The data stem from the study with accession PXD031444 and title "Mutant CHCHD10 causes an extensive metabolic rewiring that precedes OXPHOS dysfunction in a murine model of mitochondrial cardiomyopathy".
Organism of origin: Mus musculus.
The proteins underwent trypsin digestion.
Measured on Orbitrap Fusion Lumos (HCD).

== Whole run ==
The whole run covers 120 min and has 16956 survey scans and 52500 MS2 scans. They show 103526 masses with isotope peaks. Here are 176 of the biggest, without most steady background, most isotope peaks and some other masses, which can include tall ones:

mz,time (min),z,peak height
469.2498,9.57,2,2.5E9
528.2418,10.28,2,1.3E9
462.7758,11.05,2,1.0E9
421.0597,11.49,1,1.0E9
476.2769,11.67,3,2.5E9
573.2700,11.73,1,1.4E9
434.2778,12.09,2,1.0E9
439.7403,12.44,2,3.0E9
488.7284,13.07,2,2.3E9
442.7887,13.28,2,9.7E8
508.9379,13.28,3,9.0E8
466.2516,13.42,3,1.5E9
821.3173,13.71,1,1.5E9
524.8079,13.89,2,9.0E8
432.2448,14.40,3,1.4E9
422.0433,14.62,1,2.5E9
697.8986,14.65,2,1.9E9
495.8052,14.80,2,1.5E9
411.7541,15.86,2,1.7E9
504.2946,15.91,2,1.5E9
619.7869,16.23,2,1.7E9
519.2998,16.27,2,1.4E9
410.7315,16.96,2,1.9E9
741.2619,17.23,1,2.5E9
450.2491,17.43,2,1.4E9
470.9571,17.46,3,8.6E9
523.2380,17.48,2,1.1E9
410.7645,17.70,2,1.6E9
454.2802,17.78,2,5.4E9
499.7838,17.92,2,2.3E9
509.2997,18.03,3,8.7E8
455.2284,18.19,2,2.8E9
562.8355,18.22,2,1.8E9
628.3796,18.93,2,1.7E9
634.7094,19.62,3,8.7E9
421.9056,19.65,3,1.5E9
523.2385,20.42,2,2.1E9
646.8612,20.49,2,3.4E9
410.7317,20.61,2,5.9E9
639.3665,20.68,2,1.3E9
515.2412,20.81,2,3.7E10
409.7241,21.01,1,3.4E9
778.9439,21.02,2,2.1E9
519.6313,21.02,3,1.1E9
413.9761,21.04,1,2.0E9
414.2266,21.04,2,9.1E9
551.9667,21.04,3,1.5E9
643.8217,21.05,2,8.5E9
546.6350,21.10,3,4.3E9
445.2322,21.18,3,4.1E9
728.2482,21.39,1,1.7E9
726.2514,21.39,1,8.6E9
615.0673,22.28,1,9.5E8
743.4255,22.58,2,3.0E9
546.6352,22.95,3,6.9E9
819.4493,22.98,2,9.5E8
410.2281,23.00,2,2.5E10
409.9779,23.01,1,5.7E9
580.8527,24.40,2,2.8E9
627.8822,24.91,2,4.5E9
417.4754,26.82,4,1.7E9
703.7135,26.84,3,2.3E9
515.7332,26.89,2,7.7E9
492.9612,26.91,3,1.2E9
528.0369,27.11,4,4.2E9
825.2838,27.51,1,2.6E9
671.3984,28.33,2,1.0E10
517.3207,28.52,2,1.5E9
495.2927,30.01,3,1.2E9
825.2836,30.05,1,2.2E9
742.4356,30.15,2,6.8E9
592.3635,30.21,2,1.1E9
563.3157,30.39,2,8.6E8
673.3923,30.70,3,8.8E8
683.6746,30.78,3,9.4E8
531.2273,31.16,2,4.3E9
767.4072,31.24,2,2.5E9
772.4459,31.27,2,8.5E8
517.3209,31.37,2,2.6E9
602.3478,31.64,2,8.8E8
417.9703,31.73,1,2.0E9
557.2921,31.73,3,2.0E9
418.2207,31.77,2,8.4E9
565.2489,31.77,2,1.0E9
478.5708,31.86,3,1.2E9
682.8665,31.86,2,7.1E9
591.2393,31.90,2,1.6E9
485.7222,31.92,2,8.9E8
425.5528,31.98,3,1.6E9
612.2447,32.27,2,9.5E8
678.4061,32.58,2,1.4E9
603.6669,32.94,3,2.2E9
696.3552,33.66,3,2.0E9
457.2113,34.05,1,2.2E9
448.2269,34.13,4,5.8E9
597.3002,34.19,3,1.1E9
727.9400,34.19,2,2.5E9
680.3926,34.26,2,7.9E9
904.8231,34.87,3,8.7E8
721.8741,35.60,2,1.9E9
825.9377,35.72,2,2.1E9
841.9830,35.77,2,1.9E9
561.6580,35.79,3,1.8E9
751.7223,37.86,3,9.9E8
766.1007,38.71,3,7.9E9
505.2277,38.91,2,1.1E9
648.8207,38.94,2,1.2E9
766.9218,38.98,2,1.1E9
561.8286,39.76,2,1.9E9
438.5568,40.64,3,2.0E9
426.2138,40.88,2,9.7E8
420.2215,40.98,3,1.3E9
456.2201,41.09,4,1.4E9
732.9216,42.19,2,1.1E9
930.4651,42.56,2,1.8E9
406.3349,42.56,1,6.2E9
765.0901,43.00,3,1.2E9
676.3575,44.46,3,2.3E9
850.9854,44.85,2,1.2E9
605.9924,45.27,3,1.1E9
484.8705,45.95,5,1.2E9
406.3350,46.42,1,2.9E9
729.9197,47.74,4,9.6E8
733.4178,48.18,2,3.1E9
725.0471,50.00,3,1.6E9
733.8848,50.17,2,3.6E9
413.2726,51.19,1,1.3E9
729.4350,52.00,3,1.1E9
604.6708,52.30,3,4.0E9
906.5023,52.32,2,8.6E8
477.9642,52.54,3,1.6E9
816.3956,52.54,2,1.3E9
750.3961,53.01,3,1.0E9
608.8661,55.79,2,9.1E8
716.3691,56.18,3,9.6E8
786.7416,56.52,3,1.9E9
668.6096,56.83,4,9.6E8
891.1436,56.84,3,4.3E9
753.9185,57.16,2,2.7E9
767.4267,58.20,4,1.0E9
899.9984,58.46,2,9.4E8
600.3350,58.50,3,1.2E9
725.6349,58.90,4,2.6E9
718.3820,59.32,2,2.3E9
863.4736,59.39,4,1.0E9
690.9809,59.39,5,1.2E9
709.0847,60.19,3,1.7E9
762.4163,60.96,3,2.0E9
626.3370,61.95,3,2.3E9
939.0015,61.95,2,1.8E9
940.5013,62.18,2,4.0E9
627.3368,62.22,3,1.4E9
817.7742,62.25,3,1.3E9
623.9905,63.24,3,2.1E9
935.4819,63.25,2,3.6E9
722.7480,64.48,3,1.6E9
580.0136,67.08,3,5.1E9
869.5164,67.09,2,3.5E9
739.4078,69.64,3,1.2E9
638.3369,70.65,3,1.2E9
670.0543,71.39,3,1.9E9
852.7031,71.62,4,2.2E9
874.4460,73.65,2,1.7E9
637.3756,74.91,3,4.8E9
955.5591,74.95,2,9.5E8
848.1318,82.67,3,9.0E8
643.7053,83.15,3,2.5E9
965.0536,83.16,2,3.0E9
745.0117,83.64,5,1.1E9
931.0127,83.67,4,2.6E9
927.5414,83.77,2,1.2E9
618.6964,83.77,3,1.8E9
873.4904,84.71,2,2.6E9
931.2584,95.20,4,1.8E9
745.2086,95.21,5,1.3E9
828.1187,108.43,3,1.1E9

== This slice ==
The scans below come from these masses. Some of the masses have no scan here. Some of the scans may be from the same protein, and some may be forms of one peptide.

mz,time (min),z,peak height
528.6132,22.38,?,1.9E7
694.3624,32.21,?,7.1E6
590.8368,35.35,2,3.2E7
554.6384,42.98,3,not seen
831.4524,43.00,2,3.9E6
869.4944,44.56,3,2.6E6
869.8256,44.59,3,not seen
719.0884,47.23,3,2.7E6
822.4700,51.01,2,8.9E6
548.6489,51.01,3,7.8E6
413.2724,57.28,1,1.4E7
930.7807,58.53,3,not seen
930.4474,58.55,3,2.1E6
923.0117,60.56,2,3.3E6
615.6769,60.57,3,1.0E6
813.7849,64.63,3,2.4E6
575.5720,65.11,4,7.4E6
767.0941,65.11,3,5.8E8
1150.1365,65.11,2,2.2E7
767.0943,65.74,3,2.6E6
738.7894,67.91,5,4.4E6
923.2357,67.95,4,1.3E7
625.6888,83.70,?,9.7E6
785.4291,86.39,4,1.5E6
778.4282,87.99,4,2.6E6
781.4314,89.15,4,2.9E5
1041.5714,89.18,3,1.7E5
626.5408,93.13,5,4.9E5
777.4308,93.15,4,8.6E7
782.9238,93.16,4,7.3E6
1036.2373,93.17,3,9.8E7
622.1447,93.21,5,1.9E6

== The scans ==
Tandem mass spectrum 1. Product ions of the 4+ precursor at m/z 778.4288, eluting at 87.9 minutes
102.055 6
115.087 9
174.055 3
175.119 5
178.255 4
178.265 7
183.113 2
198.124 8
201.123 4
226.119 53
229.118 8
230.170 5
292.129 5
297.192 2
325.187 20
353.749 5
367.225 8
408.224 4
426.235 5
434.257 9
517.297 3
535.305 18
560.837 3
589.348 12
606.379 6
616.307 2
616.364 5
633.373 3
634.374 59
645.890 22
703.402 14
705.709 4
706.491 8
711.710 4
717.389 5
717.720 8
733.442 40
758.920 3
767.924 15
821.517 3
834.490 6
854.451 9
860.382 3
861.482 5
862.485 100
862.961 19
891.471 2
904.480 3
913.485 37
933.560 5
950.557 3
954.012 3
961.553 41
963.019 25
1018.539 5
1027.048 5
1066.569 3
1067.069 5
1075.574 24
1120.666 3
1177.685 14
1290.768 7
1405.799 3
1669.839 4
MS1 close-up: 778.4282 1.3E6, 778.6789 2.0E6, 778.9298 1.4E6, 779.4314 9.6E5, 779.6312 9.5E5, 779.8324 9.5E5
Interpreted peaks: 862.485 [b_5] | 634.374 [b_3] | 226.119 [int(PQ)] | 961.553 [b_6] | 733.442 [b_4] | 913.485 [y_13^2+] | 963.019 [y_14^2+] | 1075.574 [y_16^2+] | 645.890 [y_9^2+] | 325.187 [int(VPQ)] | 862.961 [y_12^2+] | 535.305 [b_2] | 767.924 [y_11^2+] | 1177.685 [y_8] | 703.402 [y_10^2+] | 589.348 [y_8^2+] | 854.451 [y_12-NH3^2+] | 434.257 [b_1] | 229.118 [int(VE)] | 706.491 [y_3] | 717.720 [y_16^3+ iso1] | 198.124 [int(PQ-CO)] | 1290.768 [y_9] | 102.055 [immonium E] | 606.379 [a_3] | 834.490 [a_5] | 175.119 [y_1] | 717.389 [y_16^3+] | 292.129 [int(TW(+3.99))] | 353.749 [y_3^2+] | 616.364 [b_3-H2O] | 426.235 [int(PQVT)] | 1018.539 [y_15-NH3^2+] | 933.560 [a_6] | 1067.069 [y_16-NH3^2+] | 1027.048 [y_15^2+] | 201.123 [int(TV)] | 954.012 [y_14-H2O^2+] | 1120.666 [y_7] | 560.837 [y_7^2+] | 1066.569 [y_16-H2O^2+] | 1405.799 [y_10] | 904.480 [y_13-H2O^2+] | 517.297 [b_2-H2O] | 950.557 [y_5] | 758.920 [y_11-H2O^2+] | 821.517 [y_4] | 183.113 [int(TV-H2O)] | 616.307 [int(PQVTW(+3.99))]
Likeliest peptide: (+304.21)-ETVVEVPQVTW(+3.99)EDIGGLEDVK(+304.21)R
Estimated probability: 90%

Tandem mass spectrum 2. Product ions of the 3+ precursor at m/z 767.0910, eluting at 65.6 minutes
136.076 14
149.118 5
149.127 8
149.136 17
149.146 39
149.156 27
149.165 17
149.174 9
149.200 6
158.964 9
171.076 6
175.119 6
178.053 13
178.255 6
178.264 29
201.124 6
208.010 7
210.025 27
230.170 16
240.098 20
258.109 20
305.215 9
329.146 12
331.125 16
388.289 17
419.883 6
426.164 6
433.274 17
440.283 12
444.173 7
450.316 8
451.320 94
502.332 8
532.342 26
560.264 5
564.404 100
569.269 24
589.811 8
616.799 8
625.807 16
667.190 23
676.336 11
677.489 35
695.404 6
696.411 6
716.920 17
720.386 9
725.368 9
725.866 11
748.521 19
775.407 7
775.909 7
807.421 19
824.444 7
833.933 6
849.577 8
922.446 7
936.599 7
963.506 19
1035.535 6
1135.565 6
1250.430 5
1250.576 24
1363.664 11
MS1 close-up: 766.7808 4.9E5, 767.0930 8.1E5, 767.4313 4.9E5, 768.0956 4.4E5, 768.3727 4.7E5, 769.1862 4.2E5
Interpreted peaks: 564.404 [y_2] | 451.320 [y_1] | 677.489 [y_3] | 1250.576 [b_10] | 240.098 [b_3-H2O] | 258.109 [b_3] | 963.506 [b_7] | 748.521 [y_4] | 331.125 [int(SGAD)] | 329.146 [b_4] | 1363.664 [b_11] | 720.386 [int(K(+304.21)GDD)] | 305.215 [cleaved tag] | 849.577 [y_5] | 616.799 [b_10-H2O^2+] | 936.599 [y_6] | 444.173 [b_5] | 1135.565 [b_9] | 426.164 [b_5-H2O] | 201.124 [int(LS)]
Likeliest peptide: (+42.01)-ASGADSK(+304.21)GDDLSTAILK(+304.21)
Estimated probability: 99%

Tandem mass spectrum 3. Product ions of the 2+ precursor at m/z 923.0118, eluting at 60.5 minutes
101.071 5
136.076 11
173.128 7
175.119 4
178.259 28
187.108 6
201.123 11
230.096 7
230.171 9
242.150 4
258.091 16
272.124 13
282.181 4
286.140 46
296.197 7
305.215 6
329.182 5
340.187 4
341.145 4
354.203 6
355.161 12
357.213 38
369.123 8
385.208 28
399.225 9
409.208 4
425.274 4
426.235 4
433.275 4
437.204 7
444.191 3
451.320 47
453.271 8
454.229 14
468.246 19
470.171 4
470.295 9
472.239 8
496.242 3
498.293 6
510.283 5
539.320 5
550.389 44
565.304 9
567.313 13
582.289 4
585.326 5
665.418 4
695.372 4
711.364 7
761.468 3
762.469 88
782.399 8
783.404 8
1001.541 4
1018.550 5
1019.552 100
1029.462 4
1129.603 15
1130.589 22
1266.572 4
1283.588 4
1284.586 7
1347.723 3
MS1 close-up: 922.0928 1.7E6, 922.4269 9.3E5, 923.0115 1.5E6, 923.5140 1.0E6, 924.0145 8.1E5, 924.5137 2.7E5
Interpreted peaks: 1019.552 [y_6] | 762.469 [y_4] | 451.320 [y_1] | 286.140 [b_3] | 550.389 [y_2] | 357.213 [a_4] | 385.208 [b_4] | 1130.589 [y_7-NH3] | 258.091 [int(PC(+57.02))] | 1129.603 [y_7-H2O] | 272.124 [int(GDV)] | 567.313 [b_6-H2O] | 201.123 [int(IS)] | 565.304 [y_7-H2O^2+] | 470.295 [a_5] | 230.096 [int(PC(+57.02)-CO)] | 173.128 [int(IS-CO)] | 498.293 [b_5] | 305.215 [cleaved tag] | 329.182 [int(SIQ)] | 101.071 [immonium Q] | 585.326 [b_6] | 426.235 [int(SIQP)] | 665.418 [y_3] | 1001.541 [y_6-H2O] | 242.150 [int(IQ)] | 470.171 [int(PC(+57.02)PD)] | 1347.723 [y_9]
Likeliest peptide: LGDVISIQPC(+57.02)PDVK(+304.21)
Estimated probability: 99%

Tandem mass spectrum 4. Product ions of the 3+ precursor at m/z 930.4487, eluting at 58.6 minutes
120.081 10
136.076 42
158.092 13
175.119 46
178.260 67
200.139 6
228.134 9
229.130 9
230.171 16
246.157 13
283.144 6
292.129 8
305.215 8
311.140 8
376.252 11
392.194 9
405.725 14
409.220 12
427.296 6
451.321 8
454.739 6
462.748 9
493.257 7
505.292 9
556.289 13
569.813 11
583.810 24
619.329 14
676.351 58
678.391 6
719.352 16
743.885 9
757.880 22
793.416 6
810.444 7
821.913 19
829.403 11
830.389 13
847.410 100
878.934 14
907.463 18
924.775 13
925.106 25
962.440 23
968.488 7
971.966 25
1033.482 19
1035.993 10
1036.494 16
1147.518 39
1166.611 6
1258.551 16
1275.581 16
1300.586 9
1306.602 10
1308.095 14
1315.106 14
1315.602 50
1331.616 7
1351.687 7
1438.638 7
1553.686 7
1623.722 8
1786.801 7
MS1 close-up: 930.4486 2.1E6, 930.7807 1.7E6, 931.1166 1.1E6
Interpreted peaks: 847.410 [y_6] | 676.351 [b_9^2+] | 175.119 [y_1] | 136.076 [immonium Y] | 1147.518 [y_9] | 971.966 [b_14^2+] | 925.106 [precursor-NH3^3+ iso1] | 583.810 [b_7^2+] | 962.440 [y_7] | 757.880 [b_10^2+] | 821.913 [b_11^2+] | 1033.482 [y_8] | 907.463 [b_5-NH3] | 1036.494 [b_15^2+ iso1] | 719.352 [y_5] | 1275.581 [y_10] | 1258.551 [y_10-NH3] | 619.329 [b_8^2+] | 405.725 [b_4^2+] | 878.934 [b_12^2+] | 246.157 [y_2] | 830.389 [y_6-NH3] | 924.775 [precursor-NH3^3+] | 556.289 [y_4] | 158.092 [y_1-NH3] | 409.220 [y_3] | 376.252 [b_1] | 1035.993 [b_15^2+] | 120.081 [immonium F] | 229.130 [y_2-NH3] | 392.194 [y_3-NH3] | 228.134 [int(NL)] | 462.748 [b_5^2+] | 311.140 [int(YF)] | 292.129 [int(YQ)] | 1623.722 [y_13] | 305.215 [cleaved tag] | 1438.638 [y_11] | 1351.687 [b_9] | 810.444 [b_4] | 793.416 [b_4-NH3] | 200.139 [int(NL-CO)] | 1166.611 [b_7] | 678.391 [b_3-NH3] | 283.144 [int(YF-CO)]
Likeliest peptide: (+304.21)-AYRDNLEANYQNADQYFYAR
Estimated probability: 99%

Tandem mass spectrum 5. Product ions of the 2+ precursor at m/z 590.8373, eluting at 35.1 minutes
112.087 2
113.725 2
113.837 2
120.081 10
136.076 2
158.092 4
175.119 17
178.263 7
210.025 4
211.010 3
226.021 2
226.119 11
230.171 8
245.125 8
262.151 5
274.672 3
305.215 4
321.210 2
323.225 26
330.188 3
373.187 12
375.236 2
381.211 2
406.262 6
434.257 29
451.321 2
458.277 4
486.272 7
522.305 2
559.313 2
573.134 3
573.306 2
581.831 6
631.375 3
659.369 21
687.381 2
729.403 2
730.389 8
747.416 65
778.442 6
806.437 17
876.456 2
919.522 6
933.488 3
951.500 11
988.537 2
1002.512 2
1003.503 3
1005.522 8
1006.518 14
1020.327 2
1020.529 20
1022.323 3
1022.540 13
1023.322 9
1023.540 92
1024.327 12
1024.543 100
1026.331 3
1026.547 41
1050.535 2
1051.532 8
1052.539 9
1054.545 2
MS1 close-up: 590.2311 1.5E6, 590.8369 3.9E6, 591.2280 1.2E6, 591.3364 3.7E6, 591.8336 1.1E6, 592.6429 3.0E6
Interpreted peaks: 747.416 [y_6] | 434.257 [b_1] | 659.369 [b_3] | 806.437 [b_4] | 175.119 [y_1] | 373.187 [int(PQF)] | 120.081 [immonium F] | 730.389 [y_6-NH3] | 245.125 [y_2-NH3] | 486.272 [int(PQFI)] | 581.831 [precursor-H2O^2+] | 406.262 [a_1] | 778.442 [a_4] | 919.522 [b_5] | 262.151 [y_2] | 305.215 [cleaved tag] | 158.092 [y_1-NH3] | 631.375 [a_3] | 522.305 [y_4] | 729.403 [y_6-H2O] | 573.306 [int(PQFIS)] | 112.087 [immonium R-NH3] | 375.236 [y_3] | 988.537 [b_6-H2O]
Likeliest peptide: (+304.21)-EPQFISR
Estimated probability: 98%

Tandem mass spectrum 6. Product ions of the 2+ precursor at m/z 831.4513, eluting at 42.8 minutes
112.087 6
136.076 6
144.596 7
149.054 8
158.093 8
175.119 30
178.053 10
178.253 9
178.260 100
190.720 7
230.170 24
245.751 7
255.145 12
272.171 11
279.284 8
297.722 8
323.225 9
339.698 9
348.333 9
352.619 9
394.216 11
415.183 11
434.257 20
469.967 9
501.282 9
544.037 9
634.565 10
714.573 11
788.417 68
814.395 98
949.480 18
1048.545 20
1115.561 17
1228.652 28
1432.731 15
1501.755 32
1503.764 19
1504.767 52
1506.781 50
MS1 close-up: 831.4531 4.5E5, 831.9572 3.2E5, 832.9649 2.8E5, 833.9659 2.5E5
Interpreted peaks: 175.119 [y_1] | 1228.652 [y_11] | 434.257 [b_1] | 1048.545 [b_7] | 949.480 [b_6] | 1115.561 [y_10] | 255.145 [y_2-NH3] | 272.171 [y_2] | 501.282 [y_4] | 158.093 [y_1-NH3] | 112.087 [immonium R-NH3]
Likeliest peptide: (+304.21)-ELNC(+57.02)GAVIQTPR
Estimated probability: 99%

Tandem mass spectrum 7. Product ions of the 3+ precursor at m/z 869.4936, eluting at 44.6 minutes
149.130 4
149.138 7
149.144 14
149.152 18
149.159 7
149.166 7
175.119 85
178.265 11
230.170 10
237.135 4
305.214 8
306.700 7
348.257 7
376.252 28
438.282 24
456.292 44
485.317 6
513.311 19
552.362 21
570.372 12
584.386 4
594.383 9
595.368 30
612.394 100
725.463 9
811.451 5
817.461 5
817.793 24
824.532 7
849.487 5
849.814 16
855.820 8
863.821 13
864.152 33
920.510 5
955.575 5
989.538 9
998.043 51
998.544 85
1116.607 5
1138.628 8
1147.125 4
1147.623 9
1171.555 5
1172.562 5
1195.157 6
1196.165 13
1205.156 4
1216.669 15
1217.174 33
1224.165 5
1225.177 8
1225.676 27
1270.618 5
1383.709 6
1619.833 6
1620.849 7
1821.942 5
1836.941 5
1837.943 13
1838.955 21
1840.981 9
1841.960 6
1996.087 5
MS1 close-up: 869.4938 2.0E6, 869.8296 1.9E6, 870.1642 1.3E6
Interpreted peaks: 612.394 [y_5] | 998.544 [b_16^2+ iso1] | 175.119 [y_1] | 998.043 [b_16^2+] | 1217.174 [b_20^2+ iso1] | 864.152 [precursor-NH3^3+ iso1] | 595.368 [y_5-NH3] | 376.252 [b_1] | 438.282 [int(PALR)] | 513.311 [b_2] | 1216.669 [b_20^2+] | 863.821 [precursor-NH3^3+] | 989.538 [b_16-NH3^2+] | 725.463 [b_4] | 1138.628 [y_10] | 305.214 [cleaved tag] | 348.257 [a_1] | 306.700 [y_5^2+] | 824.532 [b_5] | 485.317 [a_2] | 955.575 [b_6] | 237.135 [int(HV)] | 584.386 [a_3]
Likeliest peptide: (+304.21)-AHVIVMAATNRPNSIDPALRR
Estimated probability: 90%

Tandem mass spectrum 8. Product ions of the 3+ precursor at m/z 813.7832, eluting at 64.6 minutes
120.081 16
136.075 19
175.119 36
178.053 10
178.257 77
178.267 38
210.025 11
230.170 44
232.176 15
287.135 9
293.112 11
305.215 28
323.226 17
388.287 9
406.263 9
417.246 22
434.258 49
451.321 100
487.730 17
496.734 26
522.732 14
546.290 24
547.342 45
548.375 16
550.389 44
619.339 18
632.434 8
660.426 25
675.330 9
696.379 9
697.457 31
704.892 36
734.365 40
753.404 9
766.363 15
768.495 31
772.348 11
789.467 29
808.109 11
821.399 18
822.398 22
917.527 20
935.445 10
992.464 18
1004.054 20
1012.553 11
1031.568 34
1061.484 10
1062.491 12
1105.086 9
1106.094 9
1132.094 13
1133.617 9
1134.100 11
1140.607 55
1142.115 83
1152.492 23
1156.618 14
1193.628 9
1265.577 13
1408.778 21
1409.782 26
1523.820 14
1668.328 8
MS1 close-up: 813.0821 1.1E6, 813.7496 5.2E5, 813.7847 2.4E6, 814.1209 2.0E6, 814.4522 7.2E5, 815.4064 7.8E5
Interpreted peaks: 434.258 [b_1] | 547.342 [b_2] | 175.119 [y_1] | 704.892 [y_9^2+] | 1031.568 [b_6] | 789.467 [b_4] | 305.215 [cleaved tag] | 1409.782 [y_9 iso1] | 660.426 [b_3] | 546.290 [y_4] | 417.246 [y_3] | 822.398 [y_6] | 1408.778 [y_9] | 917.527 [b_5] | 619.339 [y_7-NH3^2+] | 120.081 [immonium F] | 808.109 [precursor-NH3^3+] | 675.330 [y_5] | 287.135 [y_2-NH3] | 696.379 [y_9-NH3^2+] | 406.263 [a_1] | 753.404 [y_10-NH3^2+] | 632.434 [a_3]
Likeliest peptide: (+304.21)-ELLEQNPGK(+304.21)FEELER
Estimated probability: 99%

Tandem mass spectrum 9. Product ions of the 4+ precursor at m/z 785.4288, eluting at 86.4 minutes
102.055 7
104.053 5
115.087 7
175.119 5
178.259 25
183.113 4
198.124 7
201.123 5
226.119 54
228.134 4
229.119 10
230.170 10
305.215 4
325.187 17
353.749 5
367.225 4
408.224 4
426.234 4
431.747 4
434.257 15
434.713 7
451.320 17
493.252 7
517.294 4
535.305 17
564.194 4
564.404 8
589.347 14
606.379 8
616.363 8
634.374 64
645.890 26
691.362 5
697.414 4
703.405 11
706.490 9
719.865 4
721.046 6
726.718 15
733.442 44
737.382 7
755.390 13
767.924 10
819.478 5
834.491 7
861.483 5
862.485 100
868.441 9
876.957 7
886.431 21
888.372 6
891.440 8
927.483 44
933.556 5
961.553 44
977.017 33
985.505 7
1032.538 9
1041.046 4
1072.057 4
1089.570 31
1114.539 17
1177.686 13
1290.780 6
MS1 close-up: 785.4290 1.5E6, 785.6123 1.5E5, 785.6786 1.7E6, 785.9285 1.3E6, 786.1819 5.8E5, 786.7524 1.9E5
Relative to scan 1, this peptide measures about 28.00 Da heavier. Shared peaks include that scan's y_3, y_3^2+, y_8, y_8^2+, y_9, y_9^2+, y_10^2+ and y_11^2+. Moved by the same mass, divided by the ion's charge: scan 1's y_12^2+ to 876.957, y_13^2+ to 927.483, y_14^2+ to 977.017, y_15^2+ to 1041.046, y_16^2+ to 1089.570.
Interpreted peaks: 862.485 [b_5] | 634.374 [b_3] | 226.119 [int(PQ)] | 733.442 [b_4] | 927.483 [y_13^2+] | 961.553 [b_6] | 977.017 [y_14^2+] | 1089.570 [y_16^2+] | 645.890 [y_9^2+] | 325.187 [int(VPQ)] | 535.305 [b_2] | 434.257 [b_1] | 726.718 [y_16^3+] | 589.347 [y_8^2+] | 1177.686 [y_8] | 703.405 [y_10^2+] | 767.924 [y_11^2+] | 229.119 [int(VE)] | 1032.538 [y_15-NH3^2+] | 706.490 [y_3] | 868.441 [y_12-NH3^2+] | 616.363 [b_3-H2O] | 606.379 [a_3] | 198.124 [int(PQ-CO)] | 876.957 [y_12^2+] | 834.491 [a_5] | 102.055 [immonium E] | 1290.780 [y_9] | 175.119 [y_1] | 933.556 [a_6] | 353.749 [y_3^2+] | 201.123 [int(TV)] | 1041.046 [y_15^2+] | 564.194 [int(TW(+31.99)ED)] | 305.215 [cleaved tag] | 517.294 [b_2-H2O] | 228.134 [int(QV)] | 183.113 [int(TV-H2O)] | 426.234 [int(PQVT)]
Likeliest peptide: (+304.21)-ETVVEVPQVTW(+31.99)EDIGGLEDVK(+304.21)R
Estimated probability: 90%

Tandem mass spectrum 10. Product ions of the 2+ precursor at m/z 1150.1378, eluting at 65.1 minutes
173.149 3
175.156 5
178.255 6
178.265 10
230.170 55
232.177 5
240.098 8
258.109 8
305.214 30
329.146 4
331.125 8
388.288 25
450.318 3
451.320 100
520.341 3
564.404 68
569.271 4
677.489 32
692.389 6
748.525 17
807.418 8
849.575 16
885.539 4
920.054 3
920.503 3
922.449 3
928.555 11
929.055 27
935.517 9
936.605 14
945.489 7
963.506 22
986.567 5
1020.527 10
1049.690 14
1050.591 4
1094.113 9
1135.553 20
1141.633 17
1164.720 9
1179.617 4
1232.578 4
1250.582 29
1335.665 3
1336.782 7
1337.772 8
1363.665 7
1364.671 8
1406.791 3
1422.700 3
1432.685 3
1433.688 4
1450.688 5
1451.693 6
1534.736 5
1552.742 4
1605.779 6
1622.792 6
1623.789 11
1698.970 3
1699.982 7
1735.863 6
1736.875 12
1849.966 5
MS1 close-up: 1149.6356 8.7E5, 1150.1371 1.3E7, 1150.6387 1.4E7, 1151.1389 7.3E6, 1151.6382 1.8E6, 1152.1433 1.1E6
The same neutral mass as scan 2, at another charge. Shared peaks include scan 2's b_10, b_11, y_1, y_2, y_3, y_4, y_5 and y_6.
Interpreted peaks: 451.320 [y_1] | 564.404 [y_2] | 677.489 [y_3] | 305.214 [cleaved tag] | 1250.582 [b_10] | 963.506 [b_7] | 1135.553 [b_9] | 748.525 [y_4] | 1141.633 [precursor-NH3^2+] | 849.575 [y_5] | 1049.690 [y_7] | 936.605 [y_6] | 1736.875 [b_15 iso1] | 928.555 [y_12^2+] | 1623.789 [b_14 iso1] | 1020.527 [b_8] | 1164.720 [y_8] | 935.517 [a_7] | 1364.671 [b_11 iso1] | 240.098 [b_3-H2O] | 331.125 [int(SGAD)] | 258.109 [b_3] | 1363.665 [b_11] | 945.489 [b_7-H2O] | 1622.792 [b_14] | 1451.693 [b_12 iso1] | 1735.863 [b_15] | 692.389 [int(DSK(+304.21)G)] | 1450.688 [b_12] | 329.146 [b_4] | 1433.688 [b_12-H2O iso1] | 1232.578 [b_10-H2O] | 1432.685 [b_12-H2O] | 1422.700 [a_12] | 1335.665 [a_11] | 520.341 [int(SK(+304.21))]
Likeliest peptide: (+42.01)-ASGADSK(+304.21)GDDLSTAILK(+304.21)
Estimated probability: 99%

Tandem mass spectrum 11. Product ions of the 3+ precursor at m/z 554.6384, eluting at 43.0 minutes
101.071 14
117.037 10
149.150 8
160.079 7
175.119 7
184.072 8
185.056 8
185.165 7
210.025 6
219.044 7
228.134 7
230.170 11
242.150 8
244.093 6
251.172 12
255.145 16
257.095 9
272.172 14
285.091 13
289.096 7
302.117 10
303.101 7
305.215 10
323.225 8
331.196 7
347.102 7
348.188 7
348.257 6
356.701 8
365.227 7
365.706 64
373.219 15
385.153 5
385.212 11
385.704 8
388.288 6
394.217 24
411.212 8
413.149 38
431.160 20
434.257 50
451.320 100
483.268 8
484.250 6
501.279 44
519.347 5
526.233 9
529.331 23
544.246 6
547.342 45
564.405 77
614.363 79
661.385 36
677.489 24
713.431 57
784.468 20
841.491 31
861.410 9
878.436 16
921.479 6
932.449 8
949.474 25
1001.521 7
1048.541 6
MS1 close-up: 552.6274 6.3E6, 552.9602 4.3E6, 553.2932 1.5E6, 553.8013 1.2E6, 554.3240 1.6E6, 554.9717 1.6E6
Same neutral mass as scan 6, in a different charge state and at about the same time. Shared peaks include that scan's b_1, b_6, b_7, y_1, y_2 and y_4.
Interpreted peaks: 614.363 [y_5] | 713.431 [y_6] | 434.257 [b_1] | 547.342 [b_2] | 501.279 [y_4] | 661.385 [b_3] | 841.491 [y_8] | 949.474 [b_6] | 529.331 [b_2-H2O] | 784.468 [y_7] | 878.436 [b_5] | 255.145 [y_2-NH3] | 373.219 [y_3] | 272.172 [y_2] | 101.071 [immonium Q] | 305.215 [cleaved tag] | 861.410 [b_5-NH3] | 932.449 [b_6-NH3] | 483.268 [y_4-H2O] | 242.150 [int(IQ)] | 228.134 [int(LN)] | 289.096 [int(C(+57.02)GA)] | 1001.521 [y_9] | 175.119 [y_1] | 921.479 [a_6] | 1048.541 [b_7] | 484.250 [y_4-NH3] | 519.347 [a_2]
Likeliest peptide: (+304.21)-ELNC(+57.02)GAVIQTPR
Estimated probability: 99%

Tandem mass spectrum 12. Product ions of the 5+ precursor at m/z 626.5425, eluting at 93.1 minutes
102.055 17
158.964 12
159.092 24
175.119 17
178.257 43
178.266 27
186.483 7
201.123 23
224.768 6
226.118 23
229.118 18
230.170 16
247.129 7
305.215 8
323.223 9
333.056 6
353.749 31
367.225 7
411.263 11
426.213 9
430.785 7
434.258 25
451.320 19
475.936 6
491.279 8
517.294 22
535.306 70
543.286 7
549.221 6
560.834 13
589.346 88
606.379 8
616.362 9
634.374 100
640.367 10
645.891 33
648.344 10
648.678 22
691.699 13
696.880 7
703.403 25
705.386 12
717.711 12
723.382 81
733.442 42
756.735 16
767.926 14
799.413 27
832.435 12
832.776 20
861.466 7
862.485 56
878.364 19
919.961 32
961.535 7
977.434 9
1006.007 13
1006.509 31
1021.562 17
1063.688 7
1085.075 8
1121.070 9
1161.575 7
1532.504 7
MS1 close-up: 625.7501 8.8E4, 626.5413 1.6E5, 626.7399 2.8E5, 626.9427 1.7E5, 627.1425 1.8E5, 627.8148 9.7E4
Against scan 9, the neutral mass is about 10.01 Da lighter. The peaks in common include that scan's b_3, b_4, b_5, y_1, y_3^2+, y_8^2+, y_9^2+ and y_10^2+. Shifted by that mass, divided by the ion's charge: scan 9's y_16^3+ to 723.382.
Interpreted peaks: 634.374 [b_3] | 589.346 [y_8^2+] | 723.382 [y_16^3+] | 535.306 [b_2] | 862.485 [b_5] | 733.442 [b_4] | 645.891 [y_9^2+] | 353.749 [y_3^2+] | 799.413 [y_18^3+] | 434.258 [b_1] | 703.403 [y_10^2+] | 159.092 [immonium W] | 226.118 [int(PQ)] | 201.123 [int(TV)] | 648.678 [y_14^3+ iso1] | 517.294 [b_2-H2O] | 832.776 [y_19^3+ iso1] | 229.118 [int(VE)] | 102.055 [immonium E] | 175.119 [y_1] | 560.834 [y_7^2+] | 832.435 [y_19^3+] | 411.263 [y_4^2+] | 648.344 [y_14^3+] | 616.362 [b_3-H2O] | 606.379 [a_3] | 305.215 [cleaved tag]
Likeliest peptide: (+304.21)-ETVVEVPQVTWEDIGGLEDVK(+304.21)R with a sodium ion in place of a proton (+21.982 Da); the site is not settled
Estimated probability: 90%

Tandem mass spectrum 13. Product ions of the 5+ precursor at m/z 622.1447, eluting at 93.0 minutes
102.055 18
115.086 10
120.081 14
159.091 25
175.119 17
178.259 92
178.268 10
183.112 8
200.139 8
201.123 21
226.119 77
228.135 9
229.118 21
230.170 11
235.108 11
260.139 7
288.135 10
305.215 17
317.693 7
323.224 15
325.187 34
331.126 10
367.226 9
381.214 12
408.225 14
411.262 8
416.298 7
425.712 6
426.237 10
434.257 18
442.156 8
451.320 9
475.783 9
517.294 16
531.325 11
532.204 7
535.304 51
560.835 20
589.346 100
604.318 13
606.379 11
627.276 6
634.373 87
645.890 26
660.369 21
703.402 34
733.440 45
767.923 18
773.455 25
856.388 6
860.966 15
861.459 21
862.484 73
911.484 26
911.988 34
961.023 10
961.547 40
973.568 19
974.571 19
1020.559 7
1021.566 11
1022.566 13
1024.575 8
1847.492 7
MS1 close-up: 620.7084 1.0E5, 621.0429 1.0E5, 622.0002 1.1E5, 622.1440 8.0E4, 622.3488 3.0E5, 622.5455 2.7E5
Relative to scan 1, this peptide measures about 4.00 Da lighter. Recurring here: scan 1's b_5, b_6, y_1, y_7^2+, y_8^2+, y_9^2+, y_10^2+ and y_11^2+. Shifted by that mass, divided by the ion's charge: scan 1's y_12^2+ to 860.966, y_13^2+ to 911.484, y_14^2+ to 961.023.
Interpreted peaks: 589.346 [y_8^2+] | 634.373 [b_3] | 226.119 [int(PQ)] | 862.484 [b_5] | 535.304 [b_2] | 733.440 [b_4] | 961.547 [b_6] | 325.187 [int(VPQ)] | 911.988 [y_13^2+ iso1] | 703.402 [y_10^2+] | 911.484 [y_13^2+] | 645.890 [y_9^2+] | 159.091 [immonium W] | 201.123 [int(TV)] | 229.118 [int(VE)] | 560.835 [y_7^2+] | 434.257 [b_1] | 102.055 [immonium E] | 767.923 [y_11^2+] | 175.119 [y_1] | 305.215 [cleaved tag] | 517.294 [b_2-H2O] | 860.966 [y_12^2+] | 606.379 [a_3] | 288.135 [int(TW)] | 961.023 [y_14^2+] | 426.237 [int(PQVT)] | 228.135 [int(QV)] | 475.783 [y_5^2+] | 200.139 [int(QV-CO)] | 183.112 [int(TV-H2O)] | 411.262 [y_4^2+] | 260.139 [int(TW-CO)] | 532.204 [int(TWED)]
Likeliest peptide: (+304.21)-ETVVEVPQVTWEDIGGLEDVK(+304.21)R
Estimated probability: 99%

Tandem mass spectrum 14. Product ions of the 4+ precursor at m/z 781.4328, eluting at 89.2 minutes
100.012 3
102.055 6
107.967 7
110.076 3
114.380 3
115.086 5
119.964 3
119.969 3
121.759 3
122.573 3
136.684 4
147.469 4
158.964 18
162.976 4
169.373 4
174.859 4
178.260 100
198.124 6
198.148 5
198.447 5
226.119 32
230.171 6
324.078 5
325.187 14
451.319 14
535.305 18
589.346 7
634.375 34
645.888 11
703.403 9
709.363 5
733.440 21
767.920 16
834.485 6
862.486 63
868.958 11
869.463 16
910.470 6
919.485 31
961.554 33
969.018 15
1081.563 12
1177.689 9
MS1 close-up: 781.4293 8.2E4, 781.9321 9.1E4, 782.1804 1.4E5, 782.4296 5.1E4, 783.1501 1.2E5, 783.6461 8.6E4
Compared with scan 13, the neutral mass is about 16.01 Da heavier. The peaks in common include that scan's b_3, b_4, b_5, b_6, y_8^2+, y_9^2+, y_10^2+ and y_11^2+. Moved by the same mass, divided by the ion's charge: that scan's y_12^2+ to 868.958, y_13^2+ to 919.485, y_14^2+ to 969.018.
Interpreted peaks: 862.486 [b_5] | 634.375 [b_3] | 961.554 [b_6] | 226.119 [int(PQ)] | 919.485 [y_13^2+] | 733.440 [b_4] | 535.305 [b_2] | 869.463 [y_12^2+ iso1] | 767.920 [y_11^2+] | 969.018 [y_14^2+] | 325.187 [int(VPQ)] | 1081.563 [y_16^2+] | 645.888 [y_9^2+] | 868.958 [y_12^2+] | 703.403 [y_10^2+] | 1177.689 [y_8] | 589.346 [y_8^2+] | 834.485 [a_5] | 910.470 [y_13-H2O^2+] | 102.055 [immonium E] | 198.124 [int(PQ-CO)]
Likeliest peptide: (+304.21)-ETVVEVPQVTW(+15.99)EDIGGLEDVK(+304.21)R
Estimated probability: 90%

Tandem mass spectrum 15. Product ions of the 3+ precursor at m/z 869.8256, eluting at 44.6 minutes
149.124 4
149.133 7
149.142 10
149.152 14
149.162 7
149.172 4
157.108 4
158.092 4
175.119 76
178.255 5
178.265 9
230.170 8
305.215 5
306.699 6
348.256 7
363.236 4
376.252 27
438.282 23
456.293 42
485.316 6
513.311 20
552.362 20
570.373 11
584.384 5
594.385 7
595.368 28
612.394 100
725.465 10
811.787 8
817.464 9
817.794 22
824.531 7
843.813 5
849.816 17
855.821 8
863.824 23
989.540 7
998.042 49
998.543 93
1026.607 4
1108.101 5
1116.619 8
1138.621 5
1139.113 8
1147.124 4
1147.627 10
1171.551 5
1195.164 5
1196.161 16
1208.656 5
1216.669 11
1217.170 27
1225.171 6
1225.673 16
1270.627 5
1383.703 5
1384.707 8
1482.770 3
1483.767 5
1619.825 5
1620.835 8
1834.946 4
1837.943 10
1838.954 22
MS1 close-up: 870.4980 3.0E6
Interpreted peaks: 612.394 [y_5] | 998.543 [b_16^2+ iso1] | 175.119 [y_1] | 998.042 [b_16^2+] | 595.368 [y_5-NH3] | 1217.170 [b_20^2+ iso1] | 376.252 [b_1] | 863.824 [precursor-NH3^3+] | 438.282 [int(PALR)] | 513.311 [b_2] | 1216.669 [b_20^2+] | 725.465 [b_4] | 824.531 [b_5] | 348.256 [a_1] | 306.699 [y_5^2+] | 485.316 [a_2] | 305.215 [cleaved tag] | 584.384 [a_3] | 157.108 [y_1-H2O] | 1026.607 [b_7] | 363.236 [b_4^2+] | 158.092 [y_1-NH3]
Likeliest peptide: (+304.21)-AHVIVMAATNRPNSIDPALRR isolated at M+1
Estimated probability: 45%
Alternative assignments: (+304.21)-AHVIVMAATN(+0.98)RPNSIDPALRR - 30%; (+304.21)-AHVIVMAATNRPN(+0.98)SIDPALRR - 5%; something unlisted - 20%

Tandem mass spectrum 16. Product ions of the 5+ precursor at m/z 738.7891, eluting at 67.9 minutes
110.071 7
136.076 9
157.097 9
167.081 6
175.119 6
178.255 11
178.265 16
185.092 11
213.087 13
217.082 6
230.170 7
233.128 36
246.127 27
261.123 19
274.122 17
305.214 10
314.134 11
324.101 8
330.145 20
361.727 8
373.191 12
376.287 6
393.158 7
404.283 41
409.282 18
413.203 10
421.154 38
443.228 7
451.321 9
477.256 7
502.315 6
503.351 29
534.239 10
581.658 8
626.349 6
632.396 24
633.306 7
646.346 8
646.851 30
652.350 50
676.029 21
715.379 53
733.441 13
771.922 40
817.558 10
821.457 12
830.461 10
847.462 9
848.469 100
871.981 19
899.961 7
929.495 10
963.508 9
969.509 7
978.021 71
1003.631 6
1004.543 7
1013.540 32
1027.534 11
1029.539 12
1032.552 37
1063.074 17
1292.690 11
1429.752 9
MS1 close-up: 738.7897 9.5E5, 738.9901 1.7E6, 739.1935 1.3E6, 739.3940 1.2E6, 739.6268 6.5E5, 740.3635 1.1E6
Interpreted peaks: 848.469 [b_5] | 978.021 [y_14^2+] | 715.379 [y_9^2+] | 652.350 [y_14^3+] | 404.283 [b_1] | 771.922 [y_10^2+] | 421.154 [int(PYC(+57.02))] | 1032.552 [b_7] | 233.128 [int(PY-CO)] | 1013.540 [y_15^2+] | 646.851 [y_8^2+] | 503.351 [b_2] | 246.127 [int(C(+57.02)I-CO)] | 632.396 [b_3] | 676.029 [y_15^3+] | 871.981 [y_12^2+] | 261.123 [int(PY)] | 409.282 [y_4^2+] | 1063.074 [y_16^2+] | 274.122 [int(C(+57.02)I)] | 733.441 [b_4] | 213.087 [int(DP)] | 373.191 [int(C(+57.02)IV)] | 821.457 [y_11^2+] | 314.134 [int(TDP)] | 185.092 [int(PS)] | 305.214 [cleaved tag] | 534.239 [int(PYC(+57.02)I)] | 817.558 [y_4] | 830.461 [b_5-H2O] | 929.495 [y_13^2+] | 413.203 [int(PDTV)] | 1429.752 [y_9] | 136.076 [immonium Y] | 157.097 [int(PS-CO)] | 324.101 [int(YC(+57.02))] | 581.658 [y_12^3+] | 633.306 [int(PYC(+57.02)IV)] | 477.256 [y_9^3+] | 1004.543 [y_15-H2O^2+] | 110.071 [immonium H] | 969.509 [y_14-NH3^2+] | 175.119 [y_1] | 376.287 [a_1] | 502.315 [y_6^2+] | 217.082 [int(TD)] | 1003.631 [y_6] | 167.081 [int(PS-H2O)]
Likeliest peptide: (+304.21)-VVETDPSPYC(+57.02)IVAPDTVIHC(+57.02)EGEPIK(+304.21)R
Estimated probability: 99%

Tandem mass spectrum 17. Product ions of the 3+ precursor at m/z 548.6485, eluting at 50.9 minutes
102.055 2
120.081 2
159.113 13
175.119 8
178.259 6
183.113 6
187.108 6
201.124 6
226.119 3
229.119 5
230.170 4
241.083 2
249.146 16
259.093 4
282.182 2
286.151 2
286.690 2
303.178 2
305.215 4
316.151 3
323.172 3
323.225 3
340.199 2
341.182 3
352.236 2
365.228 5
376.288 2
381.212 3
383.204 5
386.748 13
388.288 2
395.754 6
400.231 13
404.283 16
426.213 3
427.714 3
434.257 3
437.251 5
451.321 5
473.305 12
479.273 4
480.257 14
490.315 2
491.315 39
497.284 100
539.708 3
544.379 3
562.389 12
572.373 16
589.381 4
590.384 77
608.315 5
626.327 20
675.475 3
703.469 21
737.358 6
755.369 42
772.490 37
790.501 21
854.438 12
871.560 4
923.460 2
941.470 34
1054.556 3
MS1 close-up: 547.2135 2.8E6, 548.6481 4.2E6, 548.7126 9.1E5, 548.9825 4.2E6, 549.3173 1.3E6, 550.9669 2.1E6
Interpreted peaks: 497.284 [y_4] | 590.384 [b_3] | 755.369 [y_6] | 491.315 [b_2] | 772.490 [b_5-H2O] | 941.470 [y_8] | 790.501 [b_5] | 703.469 [b_4] | 626.327 [y_5] | 249.146 [y_4^2+] | 404.283 [b_1] | 572.373 [b_3-H2O] | 480.257 [y_4-NH3] | 159.113 [int(SV-CO)] | 400.231 [y_3] | 473.305 [b_2-H2O] | 562.389 [a_3] | 854.438 [y_7] | 175.119 [y_1] | 737.358 [y_6-H2O] | 183.113 [int(IS-H2O)] | 187.108 [int(SV)] | 201.124 [int(IS)] | 383.204 [y_3-NH3] | 608.315 [y_5-H2O] | 229.119 [int(VE)] | 305.215 [cleaved tag] | 479.273 [y_4-H2O] | 871.560 [b_6-H2O] | 259.093 [int(EE)] | 226.119 [int(PQ)] | 316.151 [int(SVE)] | 675.475 [a_4] | 323.172 [int(PPQ)] | 1054.556 [y_9] | 102.055 [immonium E] | 241.083 [int(EE-H2O)] | 923.460 [y_8-H2O] | 376.288 [a_1] | 303.178 [y_2] | 286.151 [y_2-NH3]
Likeliest peptide: (+304.21)-VSVISVEEPPQR
Estimated probability: 99%

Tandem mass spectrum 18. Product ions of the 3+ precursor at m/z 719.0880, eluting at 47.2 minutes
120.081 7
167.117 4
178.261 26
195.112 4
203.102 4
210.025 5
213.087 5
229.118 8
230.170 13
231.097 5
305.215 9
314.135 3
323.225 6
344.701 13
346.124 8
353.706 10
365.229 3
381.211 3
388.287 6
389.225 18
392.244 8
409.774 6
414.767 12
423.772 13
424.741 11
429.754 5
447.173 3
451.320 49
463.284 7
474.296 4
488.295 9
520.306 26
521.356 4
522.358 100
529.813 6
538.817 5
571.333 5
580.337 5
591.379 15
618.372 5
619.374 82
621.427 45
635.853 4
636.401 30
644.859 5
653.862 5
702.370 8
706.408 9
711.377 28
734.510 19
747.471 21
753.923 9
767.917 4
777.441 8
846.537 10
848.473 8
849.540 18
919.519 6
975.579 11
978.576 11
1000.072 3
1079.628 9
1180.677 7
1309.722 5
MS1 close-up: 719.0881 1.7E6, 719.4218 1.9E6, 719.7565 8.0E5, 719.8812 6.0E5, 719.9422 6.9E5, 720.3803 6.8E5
Interpreted peaks: 522.358 [y_2] | 451.320 [y_1] | 621.427 [y_3] | 711.377 [b_11^2+] | 747.471 [b_5] | 734.510 [y_4] | 849.540 [y_5] | 423.772 [b_6^2+] | 414.767 [b_6-H2O^2+] | 978.576 [y_6] | 975.579 [b_7] | 846.537 [b_6] | 305.215 [cleaved tag] | 1079.628 [y_7] | 488.295 [b_7^2+] | 346.124 [int(TED)] | 702.370 [b_11-H2O^2+] | 229.118 [int(VE)] | 1180.677 [y_8] | 529.813 [b_8-H2O^2+] | 644.859 [b_10-H2O^2+] | 213.087 [int(ET-H2O)] | 1309.722 [y_9] | 231.097 [int(ET)] | 653.862 [b_10^2+] | 538.817 [b_8^2+] | 580.337 [b_9-H2O^2+] | 203.102 [int(TT)] | 767.917 [b_12^2+] | 447.173 [int(TTED)] | 365.229 [b_5-H2O^2+]
Likeliest peptide: SAGVK(+304.21)VETTEDLVAK(+304.21)
Estimated probability: 99%

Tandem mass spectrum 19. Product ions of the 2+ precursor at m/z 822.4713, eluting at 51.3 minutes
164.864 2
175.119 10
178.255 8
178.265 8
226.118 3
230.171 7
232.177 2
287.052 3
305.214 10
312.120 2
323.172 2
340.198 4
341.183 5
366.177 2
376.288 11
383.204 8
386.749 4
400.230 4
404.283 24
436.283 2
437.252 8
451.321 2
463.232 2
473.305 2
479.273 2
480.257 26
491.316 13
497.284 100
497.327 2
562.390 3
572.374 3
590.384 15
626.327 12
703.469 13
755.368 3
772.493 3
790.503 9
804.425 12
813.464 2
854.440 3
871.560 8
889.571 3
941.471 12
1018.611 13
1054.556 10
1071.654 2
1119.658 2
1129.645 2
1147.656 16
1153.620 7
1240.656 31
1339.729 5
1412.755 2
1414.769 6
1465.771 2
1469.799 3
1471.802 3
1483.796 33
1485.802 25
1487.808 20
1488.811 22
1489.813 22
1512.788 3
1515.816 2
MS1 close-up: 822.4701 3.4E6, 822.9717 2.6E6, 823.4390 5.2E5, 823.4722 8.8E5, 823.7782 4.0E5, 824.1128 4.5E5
Same neutral mass as scan 17, at another charge and at about the same time. The peaks in common include scan 17's y_1, y_3, y_4, y_5, y_6, y_7, y_8 and y_9.
Interpreted peaks: 497.284 [y_4] | 1240.656 [y_11] | 480.257 [y_4-NH3] | 404.283 [b_1] | 1147.656 [b_8] | 590.384 [b_3] | 491.316 [b_2] | 1018.611 [b_7] | 703.469 [b_4] | 626.327 [y_5] | 941.471 [y_8] | 376.288 [a_1] | 1054.556 [y_9] | 305.214 [cleaved tag] | 175.119 [y_1] | 790.503 [b_5] | 871.560 [b_6-H2O] | 383.204 [y_3-NH3] | 1153.620 [y_10] | 400.230 [y_3] | 226.118 [int(PQ)] | 572.374 [b_3-H2O] | 755.368 [y_6] | 772.493 [b_5-H2O] | 562.390 [a_3] | 889.571 [b_6] | 854.440 [y_7] | 323.172 [int(PPQ)] | 479.273 [y_4-H2O] | 813.464 [precursor-H2O^2+] | 1119.658 [a_8] | 473.305 [b_2-H2O] | 1129.645 [b_8-H2O]
Likeliest peptide: (+304.21)-VSVISVEEPPQR
Estimated probability: 99%

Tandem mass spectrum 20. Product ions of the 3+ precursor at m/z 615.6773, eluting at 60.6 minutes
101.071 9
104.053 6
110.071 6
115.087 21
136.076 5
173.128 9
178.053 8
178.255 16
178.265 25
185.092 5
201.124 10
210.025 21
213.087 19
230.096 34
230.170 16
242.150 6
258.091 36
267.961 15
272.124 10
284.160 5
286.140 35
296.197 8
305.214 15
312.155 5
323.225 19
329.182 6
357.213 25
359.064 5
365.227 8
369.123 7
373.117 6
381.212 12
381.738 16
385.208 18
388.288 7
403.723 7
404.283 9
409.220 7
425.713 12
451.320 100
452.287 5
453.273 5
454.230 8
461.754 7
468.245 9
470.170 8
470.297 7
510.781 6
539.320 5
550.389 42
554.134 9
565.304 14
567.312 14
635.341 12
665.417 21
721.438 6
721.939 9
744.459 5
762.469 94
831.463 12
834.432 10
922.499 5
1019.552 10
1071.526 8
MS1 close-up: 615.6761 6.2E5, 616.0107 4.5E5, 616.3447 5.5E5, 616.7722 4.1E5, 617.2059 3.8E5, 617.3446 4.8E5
The same neutral mass as scan 3, in a different charge state and at about the same time. Recurring here: scan 3's b_3, b_4, y_1, y_2, y_3, y_4 and y_6.
Interpreted peaks: 451.320 [y_1] | 762.469 [y_4] | 550.389 [y_2] | 258.091 [int(PC(+57.02))] | 286.140 [b_3] | 230.096 [int(PC(+57.02)-CO)] | 357.213 [a_4] | 665.417 [y_3] | 213.087 [int(PD)] | 385.208 [b_4] | 381.738 [y_4^2+] | 305.214 [cleaved tag] | 567.312 [b_6-H2O] | 565.304 [y_7-H2O^2+] | 1019.552 [y_6] | 272.124 [int(GDV)] | 201.124 [int(IS)] | 101.071 [immonium Q] | 173.128 [int(IS-CO)] | 470.170 [int(PC(+57.02)PD)] | 461.754 [y_5^2+] | 329.182 [int(SIQ)] | 373.117 [int(C(+57.02)PD)] | 242.150 [int(IQ)] | 312.155 [int(PDV)] | 922.499 [y_5] | 744.459 [y_4-H2O] | 185.092 [int(PD-CO)]
Likeliest peptide: LGDVISIQPC(+57.02)PDVK(+304.21)
Estimated probability: 99%

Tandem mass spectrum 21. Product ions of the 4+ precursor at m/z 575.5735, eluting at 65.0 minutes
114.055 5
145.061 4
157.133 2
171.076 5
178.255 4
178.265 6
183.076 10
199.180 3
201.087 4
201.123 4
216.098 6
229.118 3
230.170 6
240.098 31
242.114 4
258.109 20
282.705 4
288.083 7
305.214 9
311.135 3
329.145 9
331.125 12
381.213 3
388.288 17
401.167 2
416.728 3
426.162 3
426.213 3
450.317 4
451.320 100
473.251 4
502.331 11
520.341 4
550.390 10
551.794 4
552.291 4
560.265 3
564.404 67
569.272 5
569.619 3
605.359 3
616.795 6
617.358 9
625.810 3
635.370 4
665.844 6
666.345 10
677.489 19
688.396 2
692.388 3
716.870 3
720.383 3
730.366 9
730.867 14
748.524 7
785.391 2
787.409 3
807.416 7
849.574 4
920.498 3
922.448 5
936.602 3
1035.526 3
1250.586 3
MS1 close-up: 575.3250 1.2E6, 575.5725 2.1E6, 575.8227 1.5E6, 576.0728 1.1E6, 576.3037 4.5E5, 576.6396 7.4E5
The same neutral mass as scan 10, in a different charge state and at about the same time. Shared peaks include that scan's b_4, b_10, y_1, y_2, y_3, y_4, y_5 and y_6.
Interpreted peaks: 451.320 [y_1] | 564.404 [y_2] | 240.098 [b_3-H2O] | 258.109 [b_3] | 677.489 [y_3] | 331.125 [int(SGAD)] | 502.331 [int(SK(+304.21)-H2O)] | 183.076 [b_2-H2O] | 305.214 [cleaved tag] | 617.358 [int(DSK(+304.21)-H2O)] | 329.145 [b_4] | 288.083 [int(GDD)] | 748.524 [y_4] | 616.795 [b_10-H2O^2+] | 216.098 [int(SGA)] | 114.055 [b_1] | 282.705 [y_2^2+] | 145.061 [int(SG)] | 635.370 [int(DSK(+304.21))] | 201.087 [b_2] | 849.574 [y_5] | 520.341 [int(SK(+304.21))] | 201.123 [int(LS)] | 473.251 [b_7-H2O^2+] | 311.135 [b_4-H2O] | 426.162 [b_5-H2O] | 692.388 [int(DSK(+304.21)G)] | 605.359 [int(K(+304.21)GD)] | 936.602 [y_6] | 229.118 [int(DL)] | 720.383 [int(K(+304.21)GDD)] | 1250.586 [b_10] | 401.167 [int(GDDL)]
Likeliest peptide: (+42.01)-ASGADSK(+304.21)GDDLSTAILK(+304.21)
Estimated probability: 99%

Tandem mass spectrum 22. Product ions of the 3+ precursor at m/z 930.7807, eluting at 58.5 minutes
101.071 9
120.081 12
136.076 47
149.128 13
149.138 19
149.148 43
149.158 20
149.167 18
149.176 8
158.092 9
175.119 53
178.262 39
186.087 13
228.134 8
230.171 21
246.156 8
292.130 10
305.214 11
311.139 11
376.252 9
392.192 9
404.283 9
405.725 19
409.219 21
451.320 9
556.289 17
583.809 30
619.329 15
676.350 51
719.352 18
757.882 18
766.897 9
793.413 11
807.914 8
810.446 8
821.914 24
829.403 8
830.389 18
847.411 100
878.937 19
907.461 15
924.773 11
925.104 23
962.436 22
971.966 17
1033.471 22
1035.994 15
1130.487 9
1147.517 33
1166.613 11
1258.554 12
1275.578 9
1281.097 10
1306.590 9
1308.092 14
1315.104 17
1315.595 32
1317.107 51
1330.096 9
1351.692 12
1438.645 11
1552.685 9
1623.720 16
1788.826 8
Interpreted peaks: 847.411 [y_6] | 175.119 [y_1] | 676.350 [b_9^2+] | 136.076 [immonium Y] | 1147.517 [y_9] | 583.809 [b_7^2+] | 821.914 [b_11^2+] | 925.104 [precursor-NH3^3+ iso1] | 1033.471 [y_8] | 962.436 [y_7] | 409.219 [y_3] | 405.725 [b_4^2+] | 878.937 [b_12^2+] | 719.352 [y_5] | 757.882 [b_10^2+] | 830.389 [y_6-NH3] | 556.289 [y_4] | 971.966 [b_14^2+] | 1623.720 [y_13] | 619.329 [b_8^2+] | 907.461 [b_5-NH3] | 1035.994 [b_15^2+] | 186.087 [int(AN)] | 1258.554 [y_10-NH3] | 1351.692 [b_9] | 120.081 [immonium F] | 793.413 [b_4-NH3] | 924.773 [precursor-NH3^3+] | 311.139 [int(YF)] | 1438.645 [y_11] | 305.214 [cleaved tag] | 1166.613 [b_7] | 292.130 [int(YQ)] | 392.192 [y_3-NH3] | 158.092 [y_1-NH3] | 1275.578 [y_10] | 1552.685 [y_12] | 376.252 [b_1] | 1130.487 [y_9-NH3] | 101.071 [immonium Q] | 810.446 [b_4] | 228.134 [int(NL)] | 246.156 [y_2]
Likeliest peptide: (+304.21)-AYRDNLEANYQNADQYFYAR isolated at M+1
Estimated probability: 99%

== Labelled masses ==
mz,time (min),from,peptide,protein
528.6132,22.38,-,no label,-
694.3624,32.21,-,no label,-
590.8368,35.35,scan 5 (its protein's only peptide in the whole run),(+304.21)-EPQFISR,Vtn (rests on one peptide)
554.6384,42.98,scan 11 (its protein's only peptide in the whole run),(+304.21)-ELNC(+57.02)GAVIQTPR,Cd5l (rests on one peptide)
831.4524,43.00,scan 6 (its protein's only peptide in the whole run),(+304.21)-ELNC(+57.02)GAVIQTPR,Cd5l (rests on one peptide)
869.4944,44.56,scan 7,(+304.21)-AHVIVMAATNRPNSIDPALRR,Vcp
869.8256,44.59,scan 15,(+304.21)-AHVIVMAATNRPNSIDPALRR isolated at M+1 (only a guess),"Vcp, if the peptide is right"
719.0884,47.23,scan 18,SAGVK(+304.21)VETTEDLVAK(+304.21),Etfb
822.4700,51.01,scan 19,(+304.21)-VSVISVEEPPQR,Etfb
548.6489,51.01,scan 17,(+304.21)-VSVISVEEPPQR,Etfb
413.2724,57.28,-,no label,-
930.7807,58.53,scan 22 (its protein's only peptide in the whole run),(+304.21)-AYRDNLEANYQNADQYFYAR isolated at M+1,Saa4 (rests on one peptide)
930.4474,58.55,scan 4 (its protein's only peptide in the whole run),(+304.21)-AYRDNLEANYQNADQYFYAR,Saa4 (rests on one peptide)
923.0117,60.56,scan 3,LGDVISIQPC(+57.02)PDVK(+304.21),Vcp
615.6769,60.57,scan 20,LGDVISIQPC(+57.02)PDVK(+304.21),Vcp
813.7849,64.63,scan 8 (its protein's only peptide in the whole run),(+304.21)-ELLEQNPGK(+304.21)FEELER,Tbc1d10b (rests on one peptide)
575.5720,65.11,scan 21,(+42.01)-ASGADSK(+304.21)GDDLSTAILK(+304.21),Vcp
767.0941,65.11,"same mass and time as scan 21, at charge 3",(+42.01)-ASGADSK(+304.21)GDDLSTAILK(+304.21),Vcp
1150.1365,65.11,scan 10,(+42.01)-ASGADSK(+304.21)GDDLSTAILK(+304.21),Vcp
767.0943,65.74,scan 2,(+42.01)-ASGADSK(+304.21)GDDLSTAILK(+304.21),Vcp
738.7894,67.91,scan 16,(+304.21)-VVETDPSPYC(+57.02)IVAPDTVIHC(+57.02)EGEPIK(+304.21)R,Vcp
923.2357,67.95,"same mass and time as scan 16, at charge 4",(+304.21)-VVETDPSPYC(+57.02)IVAPDTVIHC(+57.02)EGEPIK(+304.21)R,Vcp
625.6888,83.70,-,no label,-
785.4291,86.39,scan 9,(+304.21)-ETVVEVPQVTW(+31.99)EDIGGLEDVK(+304.21)R,Vcp
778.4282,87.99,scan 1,(+304.21)-ETVVEVPQVTW(+3.99)EDIGGLEDVK(+304.21)R,Vcp
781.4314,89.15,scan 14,(+304.21)-ETVVEVPQVTW(+15.99)EDIGGLEDVK(+304.21)R,Vcp
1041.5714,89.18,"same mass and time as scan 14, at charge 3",(+304.21)-ETVVEVPQVTW(+15.99)EDIGGLEDVK(+304.21)R,Vcp
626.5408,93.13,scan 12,"(+304.21)-ETVVEVPQVTWEDIGGLEDVK(+304.21)R, carrying a sodium ion in place of a proton (+21.982 Da) at an undetermined site",Vcp
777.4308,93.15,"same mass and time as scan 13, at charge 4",(+304.21)-ETVVEVPQVTWEDIGGLEDVK(+304.21)R,Vcp
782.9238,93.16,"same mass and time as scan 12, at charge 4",(+304.21)-ETVVEVPQVTWEDIGGLEDVK(+304.21)R with a sodium ion in place of a proton (+21.982 Da); the site is not settled,Vcp
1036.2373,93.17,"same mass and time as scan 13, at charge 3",(+304.21)-ETVVEVPQVTWEDIGGLEDVK(+304.21)R,Vcp
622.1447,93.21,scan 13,(+304.21)-ETVVEVPQVTWEDIGGLEDVK(+304.21)R,Vcp

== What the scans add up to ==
- Scans 1, 2, 3, 7, 9, 10, 12, 13, 14, 16, 20 and 21: 5 peptides of Transitional endoplasmic reticulum ATPase (Vcp, Q01853). These scans cover residues 2-18, 96-109, 165-191, 339-359 and 466-487 of its 806 residues. Scan 15 may belong here too.
- Scans 17, 18 and 19: 2 peptides of Electron transfer flavoprotein subunit beta (Etfb, Q9DCW4). These scans cover residues 222-248 of its 255 residues.